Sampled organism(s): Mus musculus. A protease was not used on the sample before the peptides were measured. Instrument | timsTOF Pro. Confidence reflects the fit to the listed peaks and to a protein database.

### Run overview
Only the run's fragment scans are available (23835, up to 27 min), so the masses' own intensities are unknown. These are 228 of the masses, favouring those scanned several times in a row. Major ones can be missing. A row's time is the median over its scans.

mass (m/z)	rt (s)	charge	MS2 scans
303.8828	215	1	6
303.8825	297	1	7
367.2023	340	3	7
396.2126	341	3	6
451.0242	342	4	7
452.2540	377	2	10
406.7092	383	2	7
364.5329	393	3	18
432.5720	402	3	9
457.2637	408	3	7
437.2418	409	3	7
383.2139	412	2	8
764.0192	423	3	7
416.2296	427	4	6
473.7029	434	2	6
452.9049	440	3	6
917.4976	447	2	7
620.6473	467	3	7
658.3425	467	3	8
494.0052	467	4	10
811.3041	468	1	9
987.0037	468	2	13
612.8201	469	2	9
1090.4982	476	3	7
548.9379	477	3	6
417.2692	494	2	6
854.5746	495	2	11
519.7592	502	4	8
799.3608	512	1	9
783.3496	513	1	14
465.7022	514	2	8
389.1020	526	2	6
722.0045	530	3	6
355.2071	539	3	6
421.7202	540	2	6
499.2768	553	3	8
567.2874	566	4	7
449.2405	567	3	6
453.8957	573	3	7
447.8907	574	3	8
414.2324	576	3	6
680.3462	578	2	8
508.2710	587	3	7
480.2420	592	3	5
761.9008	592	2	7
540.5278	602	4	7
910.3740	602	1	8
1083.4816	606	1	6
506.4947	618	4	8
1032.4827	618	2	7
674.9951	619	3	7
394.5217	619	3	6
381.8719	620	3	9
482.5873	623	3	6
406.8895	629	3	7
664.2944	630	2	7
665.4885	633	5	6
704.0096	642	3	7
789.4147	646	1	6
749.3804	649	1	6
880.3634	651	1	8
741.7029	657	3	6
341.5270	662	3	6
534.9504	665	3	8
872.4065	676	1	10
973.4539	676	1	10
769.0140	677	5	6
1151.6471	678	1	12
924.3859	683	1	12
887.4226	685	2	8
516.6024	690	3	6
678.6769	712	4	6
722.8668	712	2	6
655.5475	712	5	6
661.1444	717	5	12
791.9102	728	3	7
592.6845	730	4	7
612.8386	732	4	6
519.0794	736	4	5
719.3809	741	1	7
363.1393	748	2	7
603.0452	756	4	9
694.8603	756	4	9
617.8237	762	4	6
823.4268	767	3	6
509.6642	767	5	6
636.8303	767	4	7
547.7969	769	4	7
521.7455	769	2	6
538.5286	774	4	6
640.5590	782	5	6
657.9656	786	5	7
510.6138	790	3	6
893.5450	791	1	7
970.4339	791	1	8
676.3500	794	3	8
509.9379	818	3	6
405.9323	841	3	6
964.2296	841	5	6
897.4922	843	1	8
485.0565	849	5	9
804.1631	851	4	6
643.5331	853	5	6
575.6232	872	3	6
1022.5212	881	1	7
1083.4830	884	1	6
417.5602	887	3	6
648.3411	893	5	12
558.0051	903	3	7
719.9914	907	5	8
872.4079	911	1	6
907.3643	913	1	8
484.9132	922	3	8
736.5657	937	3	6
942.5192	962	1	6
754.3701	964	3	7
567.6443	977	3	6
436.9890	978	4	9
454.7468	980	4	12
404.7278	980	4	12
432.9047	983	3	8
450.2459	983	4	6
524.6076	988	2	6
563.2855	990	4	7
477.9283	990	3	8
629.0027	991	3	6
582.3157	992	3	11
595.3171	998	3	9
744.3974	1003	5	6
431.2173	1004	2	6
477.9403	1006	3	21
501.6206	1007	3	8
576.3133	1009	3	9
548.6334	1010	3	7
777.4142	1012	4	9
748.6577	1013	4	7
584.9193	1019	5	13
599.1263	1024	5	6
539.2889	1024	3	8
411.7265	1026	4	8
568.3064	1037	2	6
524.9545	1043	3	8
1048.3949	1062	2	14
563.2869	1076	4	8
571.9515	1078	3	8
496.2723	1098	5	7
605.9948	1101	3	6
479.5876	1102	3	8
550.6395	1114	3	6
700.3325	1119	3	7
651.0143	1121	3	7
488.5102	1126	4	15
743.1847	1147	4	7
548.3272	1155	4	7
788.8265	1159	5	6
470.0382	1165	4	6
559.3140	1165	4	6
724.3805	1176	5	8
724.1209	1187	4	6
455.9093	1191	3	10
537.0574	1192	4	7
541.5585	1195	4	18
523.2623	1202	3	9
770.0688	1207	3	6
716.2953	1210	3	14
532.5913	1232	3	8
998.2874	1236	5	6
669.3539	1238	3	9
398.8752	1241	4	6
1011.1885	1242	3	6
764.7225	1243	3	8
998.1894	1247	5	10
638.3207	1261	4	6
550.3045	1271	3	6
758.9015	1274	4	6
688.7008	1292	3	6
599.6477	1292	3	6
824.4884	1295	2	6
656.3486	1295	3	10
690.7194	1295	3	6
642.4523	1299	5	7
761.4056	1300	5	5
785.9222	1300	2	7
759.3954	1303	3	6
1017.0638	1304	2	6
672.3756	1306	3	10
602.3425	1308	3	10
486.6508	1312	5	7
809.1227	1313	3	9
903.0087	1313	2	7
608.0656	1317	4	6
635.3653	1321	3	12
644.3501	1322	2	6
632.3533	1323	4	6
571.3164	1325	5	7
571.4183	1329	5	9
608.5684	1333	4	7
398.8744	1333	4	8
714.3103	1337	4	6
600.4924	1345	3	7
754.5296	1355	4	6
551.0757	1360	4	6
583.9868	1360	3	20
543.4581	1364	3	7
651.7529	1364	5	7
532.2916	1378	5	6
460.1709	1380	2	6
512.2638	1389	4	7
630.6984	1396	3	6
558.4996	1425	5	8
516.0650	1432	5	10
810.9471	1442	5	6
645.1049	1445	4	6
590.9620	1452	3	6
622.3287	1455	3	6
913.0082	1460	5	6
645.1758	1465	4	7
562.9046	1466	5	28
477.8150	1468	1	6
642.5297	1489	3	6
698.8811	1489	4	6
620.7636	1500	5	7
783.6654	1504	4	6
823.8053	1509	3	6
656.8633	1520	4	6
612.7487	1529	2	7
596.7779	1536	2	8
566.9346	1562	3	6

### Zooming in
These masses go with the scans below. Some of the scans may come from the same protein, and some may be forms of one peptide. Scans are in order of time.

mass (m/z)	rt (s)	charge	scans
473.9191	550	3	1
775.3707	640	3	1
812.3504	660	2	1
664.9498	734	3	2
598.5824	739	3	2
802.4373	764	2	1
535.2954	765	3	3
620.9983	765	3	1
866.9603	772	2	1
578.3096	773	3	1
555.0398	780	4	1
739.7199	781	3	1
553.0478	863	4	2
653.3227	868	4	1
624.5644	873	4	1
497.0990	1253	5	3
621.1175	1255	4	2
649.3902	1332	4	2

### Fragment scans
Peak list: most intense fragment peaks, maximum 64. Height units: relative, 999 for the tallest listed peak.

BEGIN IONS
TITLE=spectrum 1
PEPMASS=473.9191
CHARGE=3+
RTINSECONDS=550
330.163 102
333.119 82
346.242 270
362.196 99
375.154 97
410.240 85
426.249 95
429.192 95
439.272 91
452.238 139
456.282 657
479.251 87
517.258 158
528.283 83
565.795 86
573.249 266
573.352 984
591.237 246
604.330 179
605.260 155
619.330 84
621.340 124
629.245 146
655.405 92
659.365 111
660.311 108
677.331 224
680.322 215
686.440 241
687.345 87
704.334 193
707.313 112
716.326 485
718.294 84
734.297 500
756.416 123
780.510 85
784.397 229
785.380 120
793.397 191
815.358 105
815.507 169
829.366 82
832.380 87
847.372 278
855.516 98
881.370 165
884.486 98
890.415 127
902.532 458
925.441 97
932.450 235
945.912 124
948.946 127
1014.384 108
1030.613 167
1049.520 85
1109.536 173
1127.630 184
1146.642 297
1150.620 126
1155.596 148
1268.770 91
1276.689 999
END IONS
Top hit: (+42.01)-TMDKSELVQKAK, 0.99
Fragment annotation: 346.242 -> y3 | 686.440 -> y6 | 815.507 -> y7 | 902.532 -> y8 | 1030.613 -> y9 | 1276.689 -> y11 | 605.260 -> b5 | 734.297 -> b6 | 847.372 -> b7 | 1127.630 -> y10-H2O | 829.366 -> b7-H2O | 330.163 -> internal-SEL

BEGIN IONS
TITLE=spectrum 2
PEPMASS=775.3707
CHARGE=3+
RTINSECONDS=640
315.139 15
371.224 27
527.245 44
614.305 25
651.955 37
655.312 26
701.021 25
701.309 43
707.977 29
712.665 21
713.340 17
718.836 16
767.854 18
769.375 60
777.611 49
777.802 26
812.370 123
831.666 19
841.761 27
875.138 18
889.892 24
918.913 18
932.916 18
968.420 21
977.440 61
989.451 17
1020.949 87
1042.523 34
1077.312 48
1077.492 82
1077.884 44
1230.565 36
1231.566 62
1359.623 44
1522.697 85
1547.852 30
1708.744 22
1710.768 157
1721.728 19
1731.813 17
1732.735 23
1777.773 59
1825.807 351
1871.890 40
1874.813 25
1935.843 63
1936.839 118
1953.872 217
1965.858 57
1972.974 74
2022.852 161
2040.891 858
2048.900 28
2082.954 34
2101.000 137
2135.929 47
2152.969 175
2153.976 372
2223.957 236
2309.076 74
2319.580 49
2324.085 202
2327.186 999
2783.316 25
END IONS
Top hit: VALSQDSTYQGERAYQHGGVTG, 0.90
Fragment annotation: 655.312 -> y7 | 1231.566 -> y12 | 1359.623 -> y13 | 1522.697 -> y14 | 812.370 -> y15²⁺ | 1710.768 -> y16 | 1825.807 -> y17 | 1953.872 -> y18 | 977.440 -> y18²⁺ | 2040.891 -> y19 | 1020.949 -> y19²⁺ | 2153.976 -> y20 | 1077.492 -> y20²⁺ | 371.224 -> b4 | 614.305 -> b6 | 1935.843 -> y18-H2O | 1936.839 -> y18-NH3 | 968.420 -> y18-H2O²⁺ | 2022.852 -> y19-H2O | 769.375 -> parent-H2O³⁺ | 2324.085 -> parent

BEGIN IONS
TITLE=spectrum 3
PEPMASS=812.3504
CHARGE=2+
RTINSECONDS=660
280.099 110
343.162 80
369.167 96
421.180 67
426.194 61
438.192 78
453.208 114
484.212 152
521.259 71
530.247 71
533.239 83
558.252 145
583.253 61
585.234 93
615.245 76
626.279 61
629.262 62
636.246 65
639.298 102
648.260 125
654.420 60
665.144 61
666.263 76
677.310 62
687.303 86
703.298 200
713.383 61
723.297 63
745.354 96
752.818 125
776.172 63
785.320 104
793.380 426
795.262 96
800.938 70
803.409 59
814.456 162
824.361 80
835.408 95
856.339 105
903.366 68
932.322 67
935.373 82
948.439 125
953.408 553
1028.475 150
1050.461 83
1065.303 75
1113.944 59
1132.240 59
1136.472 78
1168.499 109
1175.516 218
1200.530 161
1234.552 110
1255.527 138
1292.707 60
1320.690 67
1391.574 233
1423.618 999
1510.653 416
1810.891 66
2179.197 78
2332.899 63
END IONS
Top hit: (+42.01)-ASPASTNPAHDHFET, 0.99
Fragment annotation: 533.239 -> y4 | 648.260 -> y5 | 785.320 -> y6 | 953.408 -> y8 | 1168.499 -> y10 | 1255.527 -> y11 | 1423.618 -> y13 | 1510.653 -> y14 | 752.818 -> b14²⁺ | 438.192 -> b5-H2O | 343.162 -> internal-SPAS | 421.180 -> internal-PAHD

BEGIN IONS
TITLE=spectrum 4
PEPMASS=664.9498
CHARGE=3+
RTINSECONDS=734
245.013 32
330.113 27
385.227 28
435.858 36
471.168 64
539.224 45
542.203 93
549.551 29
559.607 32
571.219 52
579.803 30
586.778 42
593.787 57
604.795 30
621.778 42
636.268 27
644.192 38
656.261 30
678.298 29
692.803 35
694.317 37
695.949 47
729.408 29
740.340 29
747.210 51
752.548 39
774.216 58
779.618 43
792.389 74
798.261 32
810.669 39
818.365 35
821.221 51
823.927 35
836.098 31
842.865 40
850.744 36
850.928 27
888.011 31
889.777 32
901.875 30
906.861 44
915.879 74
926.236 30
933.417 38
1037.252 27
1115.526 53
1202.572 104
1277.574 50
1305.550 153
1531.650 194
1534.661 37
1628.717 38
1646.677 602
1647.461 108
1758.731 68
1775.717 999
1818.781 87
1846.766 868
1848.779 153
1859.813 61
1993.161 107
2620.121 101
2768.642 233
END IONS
Top hit: YEERLTWHSCPEDEAQ, 0.95
Fragment annotation: 792.389 -> b6 | 1115.526 -> b8 | 1202.572 -> b9 | 1305.550 -> b10 | 1531.650 -> b12 | 1646.677 -> b13 | 1775.717 -> b14 | 1846.766 -> b15 | 906.861 -> y15-NH3²⁺ | 692.803 -> b11-H2O²⁺ | 1758.731 -> b14-NH3 | 1277.574 -> a10 | 330.113 -> internal-CPE | 471.168 -> internal-PEDE | 542.203 -> internal-PEDEA

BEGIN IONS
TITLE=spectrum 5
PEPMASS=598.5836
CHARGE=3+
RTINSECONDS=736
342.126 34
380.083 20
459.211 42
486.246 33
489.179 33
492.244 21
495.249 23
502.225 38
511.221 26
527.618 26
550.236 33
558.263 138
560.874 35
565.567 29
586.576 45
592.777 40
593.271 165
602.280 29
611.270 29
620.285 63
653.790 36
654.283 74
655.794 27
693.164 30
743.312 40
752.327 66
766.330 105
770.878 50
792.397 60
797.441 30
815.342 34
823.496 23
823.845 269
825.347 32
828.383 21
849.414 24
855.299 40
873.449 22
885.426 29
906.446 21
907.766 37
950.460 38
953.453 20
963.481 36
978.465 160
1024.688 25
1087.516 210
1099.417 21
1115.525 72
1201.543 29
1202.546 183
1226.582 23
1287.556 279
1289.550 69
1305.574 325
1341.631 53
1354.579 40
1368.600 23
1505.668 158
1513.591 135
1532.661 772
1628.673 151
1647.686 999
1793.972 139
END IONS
Relative to scan 4, the neutral mass is about 199.10 Da lighter. The peaks in common include scan 4's b6, b8, b9 and b10.
Top hit: YEERLTWHSCPEDE, 0.99
Fragment annotation: 489.179 -> y4 | 792.397 -> b6 | 978.465 -> b7 | 1115.525 -> b8 | 558.263 -> b8²⁺ | 1202.546 -> b9 | 1305.574 -> b10 | 766.330 -> b12²⁺ | 823.845 -> b13²⁺ | 1354.579 -> y11-H2O | 592.777 -> b9-H2O²⁺ | 593.271 -> b9-NH3²⁺ | 1287.556 -> b10-H2O | 1628.673 -> b13-H2O | 815.342 -> b13-NH3²⁺ | 342.126 -> internal-PED

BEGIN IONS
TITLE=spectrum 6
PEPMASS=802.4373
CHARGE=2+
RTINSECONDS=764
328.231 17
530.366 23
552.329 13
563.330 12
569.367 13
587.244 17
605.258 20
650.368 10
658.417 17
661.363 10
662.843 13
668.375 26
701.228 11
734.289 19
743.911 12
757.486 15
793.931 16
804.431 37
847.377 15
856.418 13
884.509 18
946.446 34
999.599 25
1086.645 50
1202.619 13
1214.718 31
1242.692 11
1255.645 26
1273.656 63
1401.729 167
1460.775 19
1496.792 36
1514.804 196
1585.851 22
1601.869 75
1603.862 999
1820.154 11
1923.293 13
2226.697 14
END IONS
Compared with scan 1, the neutral mass is about 184.12 Da heavier. The peaks in common include scan 1's b5, b6 and b7. Moved by the same mass: that scan's y3 to 530.366 (y5 here), y8 to 1086.645 (y10 here), y9 to 1214.718 (y11 here).
Top hit: (+42.01)-TMDKSELVQKAKLA, 0.99
Fragment annotation: 530.366 -> y5 | 658.417 -> y6 | 757.486 -> y7 | 999.599 -> y9 | 1086.645 -> y10 | 1214.718 -> y11 | 1460.775 -> y13 | 605.258 -> b5 | 734.289 -> b6 | 847.377 -> b7 | 946.446 -> b8 | 1202.619 -> b10 | 1273.656 -> b11 | 1401.729 -> b12 | 1514.804 -> b13 | 587.244 -> b5-H2O | 1255.645 -> b11-H2O | 1496.792 -> b13-H2O | 793.931 -> parent-NH3²⁺ | 1603.862 -> parent | 328.231 -> internal-KAK

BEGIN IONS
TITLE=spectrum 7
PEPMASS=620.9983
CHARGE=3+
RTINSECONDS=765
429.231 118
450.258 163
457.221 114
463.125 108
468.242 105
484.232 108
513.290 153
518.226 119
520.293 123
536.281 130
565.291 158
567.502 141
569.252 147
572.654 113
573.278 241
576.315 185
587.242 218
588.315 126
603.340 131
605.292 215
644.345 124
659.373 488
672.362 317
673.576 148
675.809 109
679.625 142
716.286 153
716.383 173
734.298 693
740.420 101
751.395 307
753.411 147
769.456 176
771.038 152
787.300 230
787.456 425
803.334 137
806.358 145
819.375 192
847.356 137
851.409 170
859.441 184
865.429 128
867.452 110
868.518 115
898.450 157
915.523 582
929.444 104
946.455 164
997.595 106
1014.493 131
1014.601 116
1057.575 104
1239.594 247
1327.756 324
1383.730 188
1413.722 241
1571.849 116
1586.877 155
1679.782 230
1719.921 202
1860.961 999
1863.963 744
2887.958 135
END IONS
Relative to scan 6, the neutral mass is about 257.11 Da heavier. Shared peaks include scan 6's b6 and b8. Moved by the same mass: that scan's y6 to 915.523 (y8 here), y7 to 1014.601 (y9 here).
Top hit: (+42.01)-TMDKSELVQKAKLAEQ, 0.90
Fragment annotation: 659.373 -> y6 | 787.456 -> y7 | 915.523 -> y8 | 1014.601 -> y9 | 1586.877 -> y14 | 518.226 -> b4 | 734.298 -> b6 | 946.455 -> b8 | 769.456 -> y7-H2O | 587.242 -> b5-H2O | 716.286 -> b6-H2O | 1383.730 -> b12-H2O | 1860.961 -> parent | 429.231 -> internal-SELV

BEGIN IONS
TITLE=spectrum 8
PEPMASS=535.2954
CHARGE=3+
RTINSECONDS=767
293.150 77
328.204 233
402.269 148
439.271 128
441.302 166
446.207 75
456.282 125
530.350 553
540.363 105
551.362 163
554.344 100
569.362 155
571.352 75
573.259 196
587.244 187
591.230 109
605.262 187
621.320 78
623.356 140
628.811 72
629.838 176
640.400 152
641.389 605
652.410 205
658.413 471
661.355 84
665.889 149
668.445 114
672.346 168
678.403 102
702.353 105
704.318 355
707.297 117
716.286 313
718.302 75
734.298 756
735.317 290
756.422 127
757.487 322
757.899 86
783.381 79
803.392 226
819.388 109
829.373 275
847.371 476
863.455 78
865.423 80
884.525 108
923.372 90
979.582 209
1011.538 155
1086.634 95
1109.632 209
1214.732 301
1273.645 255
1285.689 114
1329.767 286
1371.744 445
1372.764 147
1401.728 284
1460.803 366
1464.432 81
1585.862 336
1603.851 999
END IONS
The same neutral mass as scan 6, in a different charge state and at about the same time. Shared peaks include that scan's b7, b11, b12, y6, y7, y10, y11 and y13.
Top hit: (+42.01)-TMDKSELVQKAKLA, 0.99
Fragment annotation: 402.269 -> y4 | 658.413 -> y6 | 757.487 -> y7 | 1086.634 -> y10 | 1214.732 -> y11 | 1329.767 -> y12 | 1460.803 -> y13 | 605.262 -> b5 | 734.298 -> b6 | 847.371 -> b7 | 1273.645 -> b11 | 1401.728 -> b12 | 757.899 -> b13²⁺ | 641.389 -> y6-NH3 | 587.244 -> b5-H2O | 716.286 -> b6-H2O | 829.373 -> b7-H2O | 628.811 -> b11-NH3²⁺ | 819.388 -> a7 | 1603.851 -> parent

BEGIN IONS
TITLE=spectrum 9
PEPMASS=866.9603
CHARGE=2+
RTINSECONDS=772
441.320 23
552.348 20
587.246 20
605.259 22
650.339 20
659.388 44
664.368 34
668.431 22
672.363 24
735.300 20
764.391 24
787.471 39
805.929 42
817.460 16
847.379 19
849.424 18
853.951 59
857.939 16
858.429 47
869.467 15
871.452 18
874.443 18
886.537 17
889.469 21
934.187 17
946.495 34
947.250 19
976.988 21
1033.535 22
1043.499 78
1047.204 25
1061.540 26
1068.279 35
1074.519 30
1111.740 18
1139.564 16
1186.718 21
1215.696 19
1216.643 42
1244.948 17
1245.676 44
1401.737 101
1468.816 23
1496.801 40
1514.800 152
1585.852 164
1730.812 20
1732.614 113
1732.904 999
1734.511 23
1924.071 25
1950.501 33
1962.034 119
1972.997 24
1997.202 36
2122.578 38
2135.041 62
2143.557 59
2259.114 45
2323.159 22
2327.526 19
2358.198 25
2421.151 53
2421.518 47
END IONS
Relative to scan 8, this peptide measures about 129.04 Da heavier. Shared peaks include that scan's b5, b7 and b12. Moved by the same mass: that scan's y6 to 787.471 (y7 here), y7 to 886.537 (y8 here), y10 to 1215.696 (y11 here).
Top hit: (+42.01)-TMDKSELVQKAKLAE, 0.99
Fragment annotation: 787.471 -> y7 | 886.537 -> y8 | 1215.696 -> y11 | 605.259 -> b5 | 847.379 -> b7 | 1074.519 -> b9 | 1401.737 -> b12 | 1514.800 -> b13 | 1585.852 -> b14 | 587.246 -> b5-H2O | 1496.801 -> b13-H2O | 857.939 -> parent-H2O²⁺ | 1732.904 -> parent

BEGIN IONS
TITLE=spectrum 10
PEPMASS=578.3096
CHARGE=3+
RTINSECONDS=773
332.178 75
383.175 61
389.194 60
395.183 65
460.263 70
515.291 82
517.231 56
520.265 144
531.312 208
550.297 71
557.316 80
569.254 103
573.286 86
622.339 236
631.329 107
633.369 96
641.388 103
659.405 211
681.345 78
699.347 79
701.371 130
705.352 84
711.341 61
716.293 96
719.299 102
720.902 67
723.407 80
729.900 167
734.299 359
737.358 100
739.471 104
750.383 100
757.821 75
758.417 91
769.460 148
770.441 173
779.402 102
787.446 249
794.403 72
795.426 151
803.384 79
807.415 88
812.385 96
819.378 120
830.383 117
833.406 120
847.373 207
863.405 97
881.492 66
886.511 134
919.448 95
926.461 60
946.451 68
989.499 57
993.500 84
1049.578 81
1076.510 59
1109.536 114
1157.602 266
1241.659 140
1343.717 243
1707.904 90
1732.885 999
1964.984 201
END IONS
Compared with scan 7, the neutral mass is about 128.07 Da lighter. The peaks in common include scan 7's b6 and b8. Moved by the same mass: scan 7's y6 to 531.312 (y5 here), y7 to 659.405 (y6 here).
Top hit: (+42.01)-TMDKSELVQKAKLAE, 0.99
Fragment annotation: 332.178 -> y3 | 531.312 -> y5 | 659.405 -> y6 | 729.900 -> y13²⁺ | 795.426 -> y14²⁺ | 734.299 -> b6 | 847.373 -> b7 | 946.451 -> b8 | 701.371 -> b12²⁺ | 641.388 -> y6-H2O | 769.460 -> y7-H2O | 770.441 -> y7-NH3 | 720.902 -> y13-H2O²⁺ | 716.293 -> b6-H2O

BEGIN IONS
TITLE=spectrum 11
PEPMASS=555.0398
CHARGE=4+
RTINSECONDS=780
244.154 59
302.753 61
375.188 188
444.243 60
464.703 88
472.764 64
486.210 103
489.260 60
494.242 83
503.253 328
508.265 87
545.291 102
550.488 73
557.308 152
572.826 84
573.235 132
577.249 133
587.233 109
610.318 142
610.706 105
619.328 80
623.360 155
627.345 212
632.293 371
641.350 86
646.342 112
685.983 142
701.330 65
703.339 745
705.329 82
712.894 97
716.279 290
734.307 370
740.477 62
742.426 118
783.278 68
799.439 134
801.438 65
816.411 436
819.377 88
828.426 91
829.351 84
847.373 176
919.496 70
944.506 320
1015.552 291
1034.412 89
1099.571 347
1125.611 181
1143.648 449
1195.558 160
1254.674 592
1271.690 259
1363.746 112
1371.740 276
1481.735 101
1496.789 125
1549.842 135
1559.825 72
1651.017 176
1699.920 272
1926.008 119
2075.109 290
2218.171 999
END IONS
Relative to scan 7, this peptide measures about 356.16 Da heavier. Shared peaks include scan 7's b6. Shifted by that mass: scan 7's y6 to 1015.552 (y9 here), y8 to 1271.690 (y11 here).
Top hit: (+42.01)-TMDKSELVQKAKLAEQAER, 0.99
Fragment annotation: 503.253 -> y4 | 632.293 -> y5 | 703.339 -> y6 | 816.411 -> y7 | 944.506 -> y8 | 472.764 -> y8²⁺ | 1015.552 -> y9 | 1143.648 -> y10 | 1271.690 -> y11 | 742.426 -> y13²⁺ | 1699.920 -> y15 | 734.307 -> b6 | 847.373 -> b7 | 1125.611 -> y10-H2O | 1254.674 -> y11-NH3 | 627.345 -> y11-H2O²⁺ | 1926.008 -> y17-NH3 | 587.233 -> b5-H2O | 716.279 -> b6-H2O | 1496.789 -> b13-H2O

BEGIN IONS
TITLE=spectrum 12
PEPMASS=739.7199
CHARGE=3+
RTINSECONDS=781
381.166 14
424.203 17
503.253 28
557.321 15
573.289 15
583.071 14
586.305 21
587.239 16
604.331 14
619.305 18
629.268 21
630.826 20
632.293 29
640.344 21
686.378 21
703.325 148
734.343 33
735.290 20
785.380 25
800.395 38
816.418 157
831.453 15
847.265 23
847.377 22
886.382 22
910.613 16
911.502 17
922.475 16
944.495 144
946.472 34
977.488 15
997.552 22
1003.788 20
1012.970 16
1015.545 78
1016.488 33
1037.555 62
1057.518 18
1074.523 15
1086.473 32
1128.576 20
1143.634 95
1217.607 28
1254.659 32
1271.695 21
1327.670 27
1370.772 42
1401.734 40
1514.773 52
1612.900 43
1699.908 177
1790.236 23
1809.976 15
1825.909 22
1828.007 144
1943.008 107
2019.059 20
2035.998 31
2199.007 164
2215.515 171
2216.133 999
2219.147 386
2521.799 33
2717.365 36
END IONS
The same neutral mass as scan 11, at another charge and at about the same time. The peaks in common include scan 11's y5, y6, y7, y8, y9, y10, y11 and y15.
Top hit: (+42.01)-TMDKSELVQKAKLAEQAER, 0.99
Fragment annotation: 503.253 -> y4 | 632.293 -> y5 | 703.325 -> y6 | 816.418 -> y7 | 944.495 -> y8 | 1015.545 -> y9 | 1143.634 -> y10 | 1271.695 -> y11 | 1370.772 -> y12 | 1612.900 -> y14 | 1699.908 -> y15 | 1828.007 -> y16 | 1943.008 -> y17 | 1037.555 -> y18²⁺ | 847.377 -> b7 | 424.203 -> b7²⁺ | 946.472 -> b8 | 1074.523 -> b9 | 1401.734 -> b12 | 997.552 -> y9-H2O | 1254.659 -> y11-NH3 | 1809.976 -> y16-H2O | 587.239 -> b5-H2O | 1825.909 -> b16-NH3

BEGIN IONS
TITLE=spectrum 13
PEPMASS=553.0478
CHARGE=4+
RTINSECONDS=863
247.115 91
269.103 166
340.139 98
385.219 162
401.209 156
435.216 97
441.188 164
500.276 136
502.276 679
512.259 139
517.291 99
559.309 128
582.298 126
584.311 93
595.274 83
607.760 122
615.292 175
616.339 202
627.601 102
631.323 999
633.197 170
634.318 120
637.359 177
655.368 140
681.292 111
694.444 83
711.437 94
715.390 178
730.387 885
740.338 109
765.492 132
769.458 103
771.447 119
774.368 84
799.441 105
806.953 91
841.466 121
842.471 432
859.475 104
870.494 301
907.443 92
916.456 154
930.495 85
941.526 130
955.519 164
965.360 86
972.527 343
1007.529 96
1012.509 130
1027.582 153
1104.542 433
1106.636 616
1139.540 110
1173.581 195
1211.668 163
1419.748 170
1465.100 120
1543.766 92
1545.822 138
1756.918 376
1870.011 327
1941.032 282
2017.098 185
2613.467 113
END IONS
Top hit: MHAIFDRPVAVGGKVEVRPM, 0.90
Fragment annotation: 247.115 -> y2 | 502.276 -> y4 | 631.323 -> y5 | 730.387 -> y6 | 972.527 -> y9 | 1756.918 -> y16 | 1870.011 -> y17 | 1941.032 -> y18 | 269.103 -> b2 | 340.139 -> b3 | 841.466 -> y7-NH3 | 955.519 -> y9-NH3 | 435.216 -> b4-H2O | 385.219 -> internal-EVR

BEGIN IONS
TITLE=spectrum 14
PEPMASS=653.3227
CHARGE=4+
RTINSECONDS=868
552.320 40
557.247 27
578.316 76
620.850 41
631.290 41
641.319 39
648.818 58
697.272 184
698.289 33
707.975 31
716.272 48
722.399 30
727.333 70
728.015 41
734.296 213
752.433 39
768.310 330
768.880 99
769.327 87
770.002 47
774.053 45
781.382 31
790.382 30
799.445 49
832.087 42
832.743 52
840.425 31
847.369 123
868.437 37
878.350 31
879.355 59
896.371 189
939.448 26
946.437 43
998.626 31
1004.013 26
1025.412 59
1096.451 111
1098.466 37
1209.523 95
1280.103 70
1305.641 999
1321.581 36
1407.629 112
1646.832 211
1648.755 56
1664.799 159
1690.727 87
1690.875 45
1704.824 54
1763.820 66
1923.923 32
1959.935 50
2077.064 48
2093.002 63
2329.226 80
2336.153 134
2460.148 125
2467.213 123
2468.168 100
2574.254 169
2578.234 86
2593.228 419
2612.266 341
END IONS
Compared with scan 12, the neutral mass is about 393.12 Da heavier. The peaks in common include scan 12's b7. Moved by the same mass: scan 12's y4 to 896.371 (y7 here), y5 to 1025.412 (y8 here), y6 to 1096.451 (y9 here), y7 to 1209.523 (y10 here), y11 to 1664.799 (y14 here).
Top hit: (+42.01)-TMDKSELVQKAKLAEQAERYDD, 0.99
Fragment annotation: 697.272 -> y5 | 768.310 -> y6 | 896.371 -> y7 | 1025.412 -> y8 | 1096.451 -> y9 | 1209.523 -> y10 | 768.880 -> y13²⁺ | 1664.799 -> y14 | 2093.002 -> y18 | 2336.153 -> y20 | 2467.213 -> y21 | 734.296 -> b6 | 847.369 -> b7 | 946.437 -> b8 | 878.350 -> y7-H2O | 879.355 -> y7-NH3 | 1646.832 -> y14-H2O | 716.272 -> b6-H2O | 2460.148 -> b21-NH3 | 648.818 -> parent-H2O⁴⁺

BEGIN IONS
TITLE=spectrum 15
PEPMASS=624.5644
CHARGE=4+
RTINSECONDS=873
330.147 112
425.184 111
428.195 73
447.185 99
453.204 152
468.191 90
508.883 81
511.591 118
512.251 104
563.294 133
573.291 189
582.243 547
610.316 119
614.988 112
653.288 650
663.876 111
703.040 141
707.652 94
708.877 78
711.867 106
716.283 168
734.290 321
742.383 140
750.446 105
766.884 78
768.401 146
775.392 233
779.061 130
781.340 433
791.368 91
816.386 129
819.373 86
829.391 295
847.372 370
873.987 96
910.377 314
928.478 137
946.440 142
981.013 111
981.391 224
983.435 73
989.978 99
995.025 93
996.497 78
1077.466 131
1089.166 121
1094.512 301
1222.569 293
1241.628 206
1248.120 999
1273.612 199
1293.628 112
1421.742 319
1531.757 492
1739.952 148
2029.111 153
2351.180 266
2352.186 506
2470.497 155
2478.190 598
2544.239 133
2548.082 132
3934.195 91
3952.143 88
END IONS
Compared with scan 14, the neutral mass is about 115.03 Da lighter. Recurring here: scan 14's b6, b7 and b8. Moved by the same mass: that scan's y5 to 582.243 (y4 here), y6 to 653.288 (y5 here), y7 to 781.340 (y6 here), y8 to 910.377 (y7 here), y10 to 1094.512 (y9 here).
Top hit: (+42.01)-TMDKSELVQKAKLAEQAERYD, 0.99
Fragment annotation: 453.204 -> y3 | 582.243 -> y4 | 653.288 -> y5 | 781.340 -> y6 | 910.377 -> y7 | 1094.512 -> y9 | 1222.569 -> y10 | 1293.628 -> y11 | 1421.742 -> y12 | 775.392 -> y13²⁺ | 2352.186 -> y20 | 734.290 -> b6 | 847.372 -> b7 | 946.440 -> b8 | 1273.612 -> b11 | 614.988 -> b16³⁺ | 447.185 -> y7-NH3²⁺ | 1077.466 -> y9-NH3 | 1531.757 -> y13-H2O | 766.884 -> y13-NH3²⁺ | 981.013 -> y17-NH3²⁺ | 716.283 -> b6-H2O

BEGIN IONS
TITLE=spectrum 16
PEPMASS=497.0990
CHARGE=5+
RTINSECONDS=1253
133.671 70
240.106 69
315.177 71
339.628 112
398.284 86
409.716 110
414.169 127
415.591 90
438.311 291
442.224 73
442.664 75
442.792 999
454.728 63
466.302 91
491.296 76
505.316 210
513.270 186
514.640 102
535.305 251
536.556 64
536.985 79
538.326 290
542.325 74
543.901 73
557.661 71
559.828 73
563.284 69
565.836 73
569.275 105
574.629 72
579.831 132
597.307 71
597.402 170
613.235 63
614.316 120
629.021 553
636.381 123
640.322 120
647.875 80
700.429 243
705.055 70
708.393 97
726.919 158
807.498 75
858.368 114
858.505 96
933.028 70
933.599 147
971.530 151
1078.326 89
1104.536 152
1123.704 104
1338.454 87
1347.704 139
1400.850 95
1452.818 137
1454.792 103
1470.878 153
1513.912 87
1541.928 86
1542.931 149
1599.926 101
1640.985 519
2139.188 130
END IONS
Top hit: GREAVTFLRKIKAAVEDPRVLL, 0.90
Fragment annotation: 597.402 -> y5 | 513.270 -> b5 | 614.316 -> b6 | 579.831 -> b10²⁺ | 636.381 -> b11²⁺ | 700.429 -> b12²⁺ | 1470.878 -> b13 | 1541.928 -> b14 | 514.640 -> b14³⁺ | 1640.985 -> b15 | 629.021 -> b17³⁺ | 597.307 -> b6-NH3 | 315.177 -> a3 | 1513.912 -> a14 | 398.284 -> internal-LRK | 1542.931 -> b14 13C

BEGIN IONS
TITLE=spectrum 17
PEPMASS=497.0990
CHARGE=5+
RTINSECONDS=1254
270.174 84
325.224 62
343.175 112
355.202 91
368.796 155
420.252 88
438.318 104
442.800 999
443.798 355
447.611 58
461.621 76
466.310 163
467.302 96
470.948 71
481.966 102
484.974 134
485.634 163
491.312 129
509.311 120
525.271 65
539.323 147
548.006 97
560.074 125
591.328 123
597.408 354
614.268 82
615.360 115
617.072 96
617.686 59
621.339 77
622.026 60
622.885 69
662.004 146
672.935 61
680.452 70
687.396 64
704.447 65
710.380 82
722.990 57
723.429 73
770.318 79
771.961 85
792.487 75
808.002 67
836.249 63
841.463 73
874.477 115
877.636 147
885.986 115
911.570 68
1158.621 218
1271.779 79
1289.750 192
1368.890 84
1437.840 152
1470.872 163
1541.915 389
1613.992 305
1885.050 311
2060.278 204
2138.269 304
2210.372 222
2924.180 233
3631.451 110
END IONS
Same precursor as scan 16 and at about the same time. Recurring here: scan 16's b13, b14 and y5.
Top hit: GREAVTFLRKIKAAVEDPRVLL, 0.90
Fragment annotation: 597.408 -> y5 | 841.463 -> y7 | 343.175 -> b3 | 874.477 -> b8 | 1271.779 -> b11 | 1470.872 -> b13 | 1541.915 -> b14 | 1885.050 -> b17

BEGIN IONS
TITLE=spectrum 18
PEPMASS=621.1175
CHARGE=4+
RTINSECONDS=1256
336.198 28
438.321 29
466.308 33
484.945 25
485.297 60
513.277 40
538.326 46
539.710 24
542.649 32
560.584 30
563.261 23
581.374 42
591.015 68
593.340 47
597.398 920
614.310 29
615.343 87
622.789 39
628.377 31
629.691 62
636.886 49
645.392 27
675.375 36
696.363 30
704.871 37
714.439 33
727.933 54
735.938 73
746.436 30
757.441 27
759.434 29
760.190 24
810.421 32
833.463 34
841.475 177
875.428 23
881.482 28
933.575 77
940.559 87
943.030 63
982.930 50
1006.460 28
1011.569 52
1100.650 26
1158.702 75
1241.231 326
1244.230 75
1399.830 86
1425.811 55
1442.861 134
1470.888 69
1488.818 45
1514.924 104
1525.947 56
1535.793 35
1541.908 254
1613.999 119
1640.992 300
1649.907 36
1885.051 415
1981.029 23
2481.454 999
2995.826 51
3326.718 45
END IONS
The same neutral mass as scan 16, at another charge and at about the same time. Recurring here: that scan's b5, b6, b13, b14, b15 and y5.
Top hit: GREAVTFLRKIKAAVEDPRVLL, 0.90
Fragment annotation: 597.398 -> y5 | 841.475 -> y7 | 940.559 -> y8 | 1011.569 -> y9 | 513.277 -> b5 | 614.310 -> b6 | 1399.830 -> b12 | 1470.888 -> b13 | 735.938 -> b13²⁺ | 1541.908 -> b14 | 1640.992 -> b15 | 1885.051 -> b17 | 943.030 -> b17²⁺ | 746.436 -> b20³⁺ | 1241.231 -> parent²⁺ | 2481.454 -> parent | 466.308 -> internal-PRVL

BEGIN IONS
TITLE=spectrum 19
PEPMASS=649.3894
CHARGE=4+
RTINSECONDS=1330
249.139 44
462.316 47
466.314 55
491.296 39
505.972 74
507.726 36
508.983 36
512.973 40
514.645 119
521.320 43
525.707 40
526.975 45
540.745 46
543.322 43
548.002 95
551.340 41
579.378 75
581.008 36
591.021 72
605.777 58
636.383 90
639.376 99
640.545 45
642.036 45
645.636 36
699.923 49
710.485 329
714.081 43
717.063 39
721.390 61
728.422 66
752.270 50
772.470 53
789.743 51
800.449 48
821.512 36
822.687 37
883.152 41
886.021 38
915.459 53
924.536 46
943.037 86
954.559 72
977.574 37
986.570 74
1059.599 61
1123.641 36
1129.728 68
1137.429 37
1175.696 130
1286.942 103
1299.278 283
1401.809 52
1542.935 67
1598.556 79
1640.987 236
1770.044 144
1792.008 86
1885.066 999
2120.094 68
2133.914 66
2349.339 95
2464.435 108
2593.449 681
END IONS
Compared with scan 16, the neutral mass is about 113.07 Da heavier. Shared peaks include that scan's b11²⁺, b14³⁺ and b15. Shifted by that mass: scan 16's y5 to 710.485 (y6 here).
Top hit: GREAVTFLRKIKAAVEDPRVLLL, 0.90
Fragment annotation: 710.485 -> y6 | 954.559 -> y8 | 636.383 -> b11²⁺ | 514.645 -> b14³⁺ | 1640.987 -> b15 | 1770.044 -> b16 | 1885.066 -> b17 | 943.037 -> b17²⁺ | 1175.696 -> b21²⁺ | 466.314 -> internal-PRVL

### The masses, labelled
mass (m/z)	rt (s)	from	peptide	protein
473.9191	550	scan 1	(+42.01)-TMDKSELVQKAK	Ywhab
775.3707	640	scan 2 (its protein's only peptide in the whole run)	VALSQDSTYQGERAYQHGGVTG	Upf1 (rests on one peptide)
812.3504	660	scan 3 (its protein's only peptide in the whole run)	(+42.01)-ASPASTNPAHDHFET	Mical1 (rests on one peptide)
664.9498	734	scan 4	YEERLTWHSCPEDEAQ	Cbx3
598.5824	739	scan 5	YEERLTWHSCPEDE	Cbx3
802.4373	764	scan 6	(+42.01)-TMDKSELVQKAKLA	Ywhab
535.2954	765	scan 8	(+42.01)-TMDKSELVQKAKLA	Ywhab
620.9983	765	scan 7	(+42.01)-TMDKSELVQKAKLAEQ	Ywhab
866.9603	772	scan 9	(+42.01)-TMDKSELVQKAKLAE	Ywhab
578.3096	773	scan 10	(+42.01)-TMDKSELVQKAKLAE	Ywhab
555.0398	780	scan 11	(+42.01)-TMDKSELVQKAKLAEQAER	Ywhab
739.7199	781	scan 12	(+42.01)-TMDKSELVQKAKLAEQAER	Ywhab
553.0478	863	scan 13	MHAIFDRPVAVGGKVEVRPM	Dlst
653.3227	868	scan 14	(+42.01)-TMDKSELVQKAKLAEQAERYDD	Ywhab
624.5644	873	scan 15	(+42.01)-TMDKSELVQKAKLAEQAERYD	Ywhab
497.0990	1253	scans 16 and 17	GREAVTFLRKIKAAVEDPRVLL	Dlst
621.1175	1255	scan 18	GREAVTFLRKIKAAVEDPRVLL	Dlst
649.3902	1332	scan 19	GREAVTFLRKIKAAVEDPRVLLL	Dlst

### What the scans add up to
- Scans 1, 6, 7, 8, 9, 10, 11, 12, 14 and 15: 7 peptides of 14-3-3 protein beta/alpha (Ywhab, Q9CQV8). These scans cover residues 2-23 of its 246 residues.
- Scans 4 and 5: 2 peptides of Chromobox protein homolog 3 (Cbx3, P23198). These scans cover residues 168-183 of its 183 residues.
- Scans 13, 16, 17, 18 and 19: 3 peptides of Dihydrolipoyllysine-residue succinyltransferase component of 2-oxoglutarate dehydrogenase complex, mitochondrial (Dlst, Q9D2G2). These scans cover residues 397-416 and 430-452 of its 454 residues.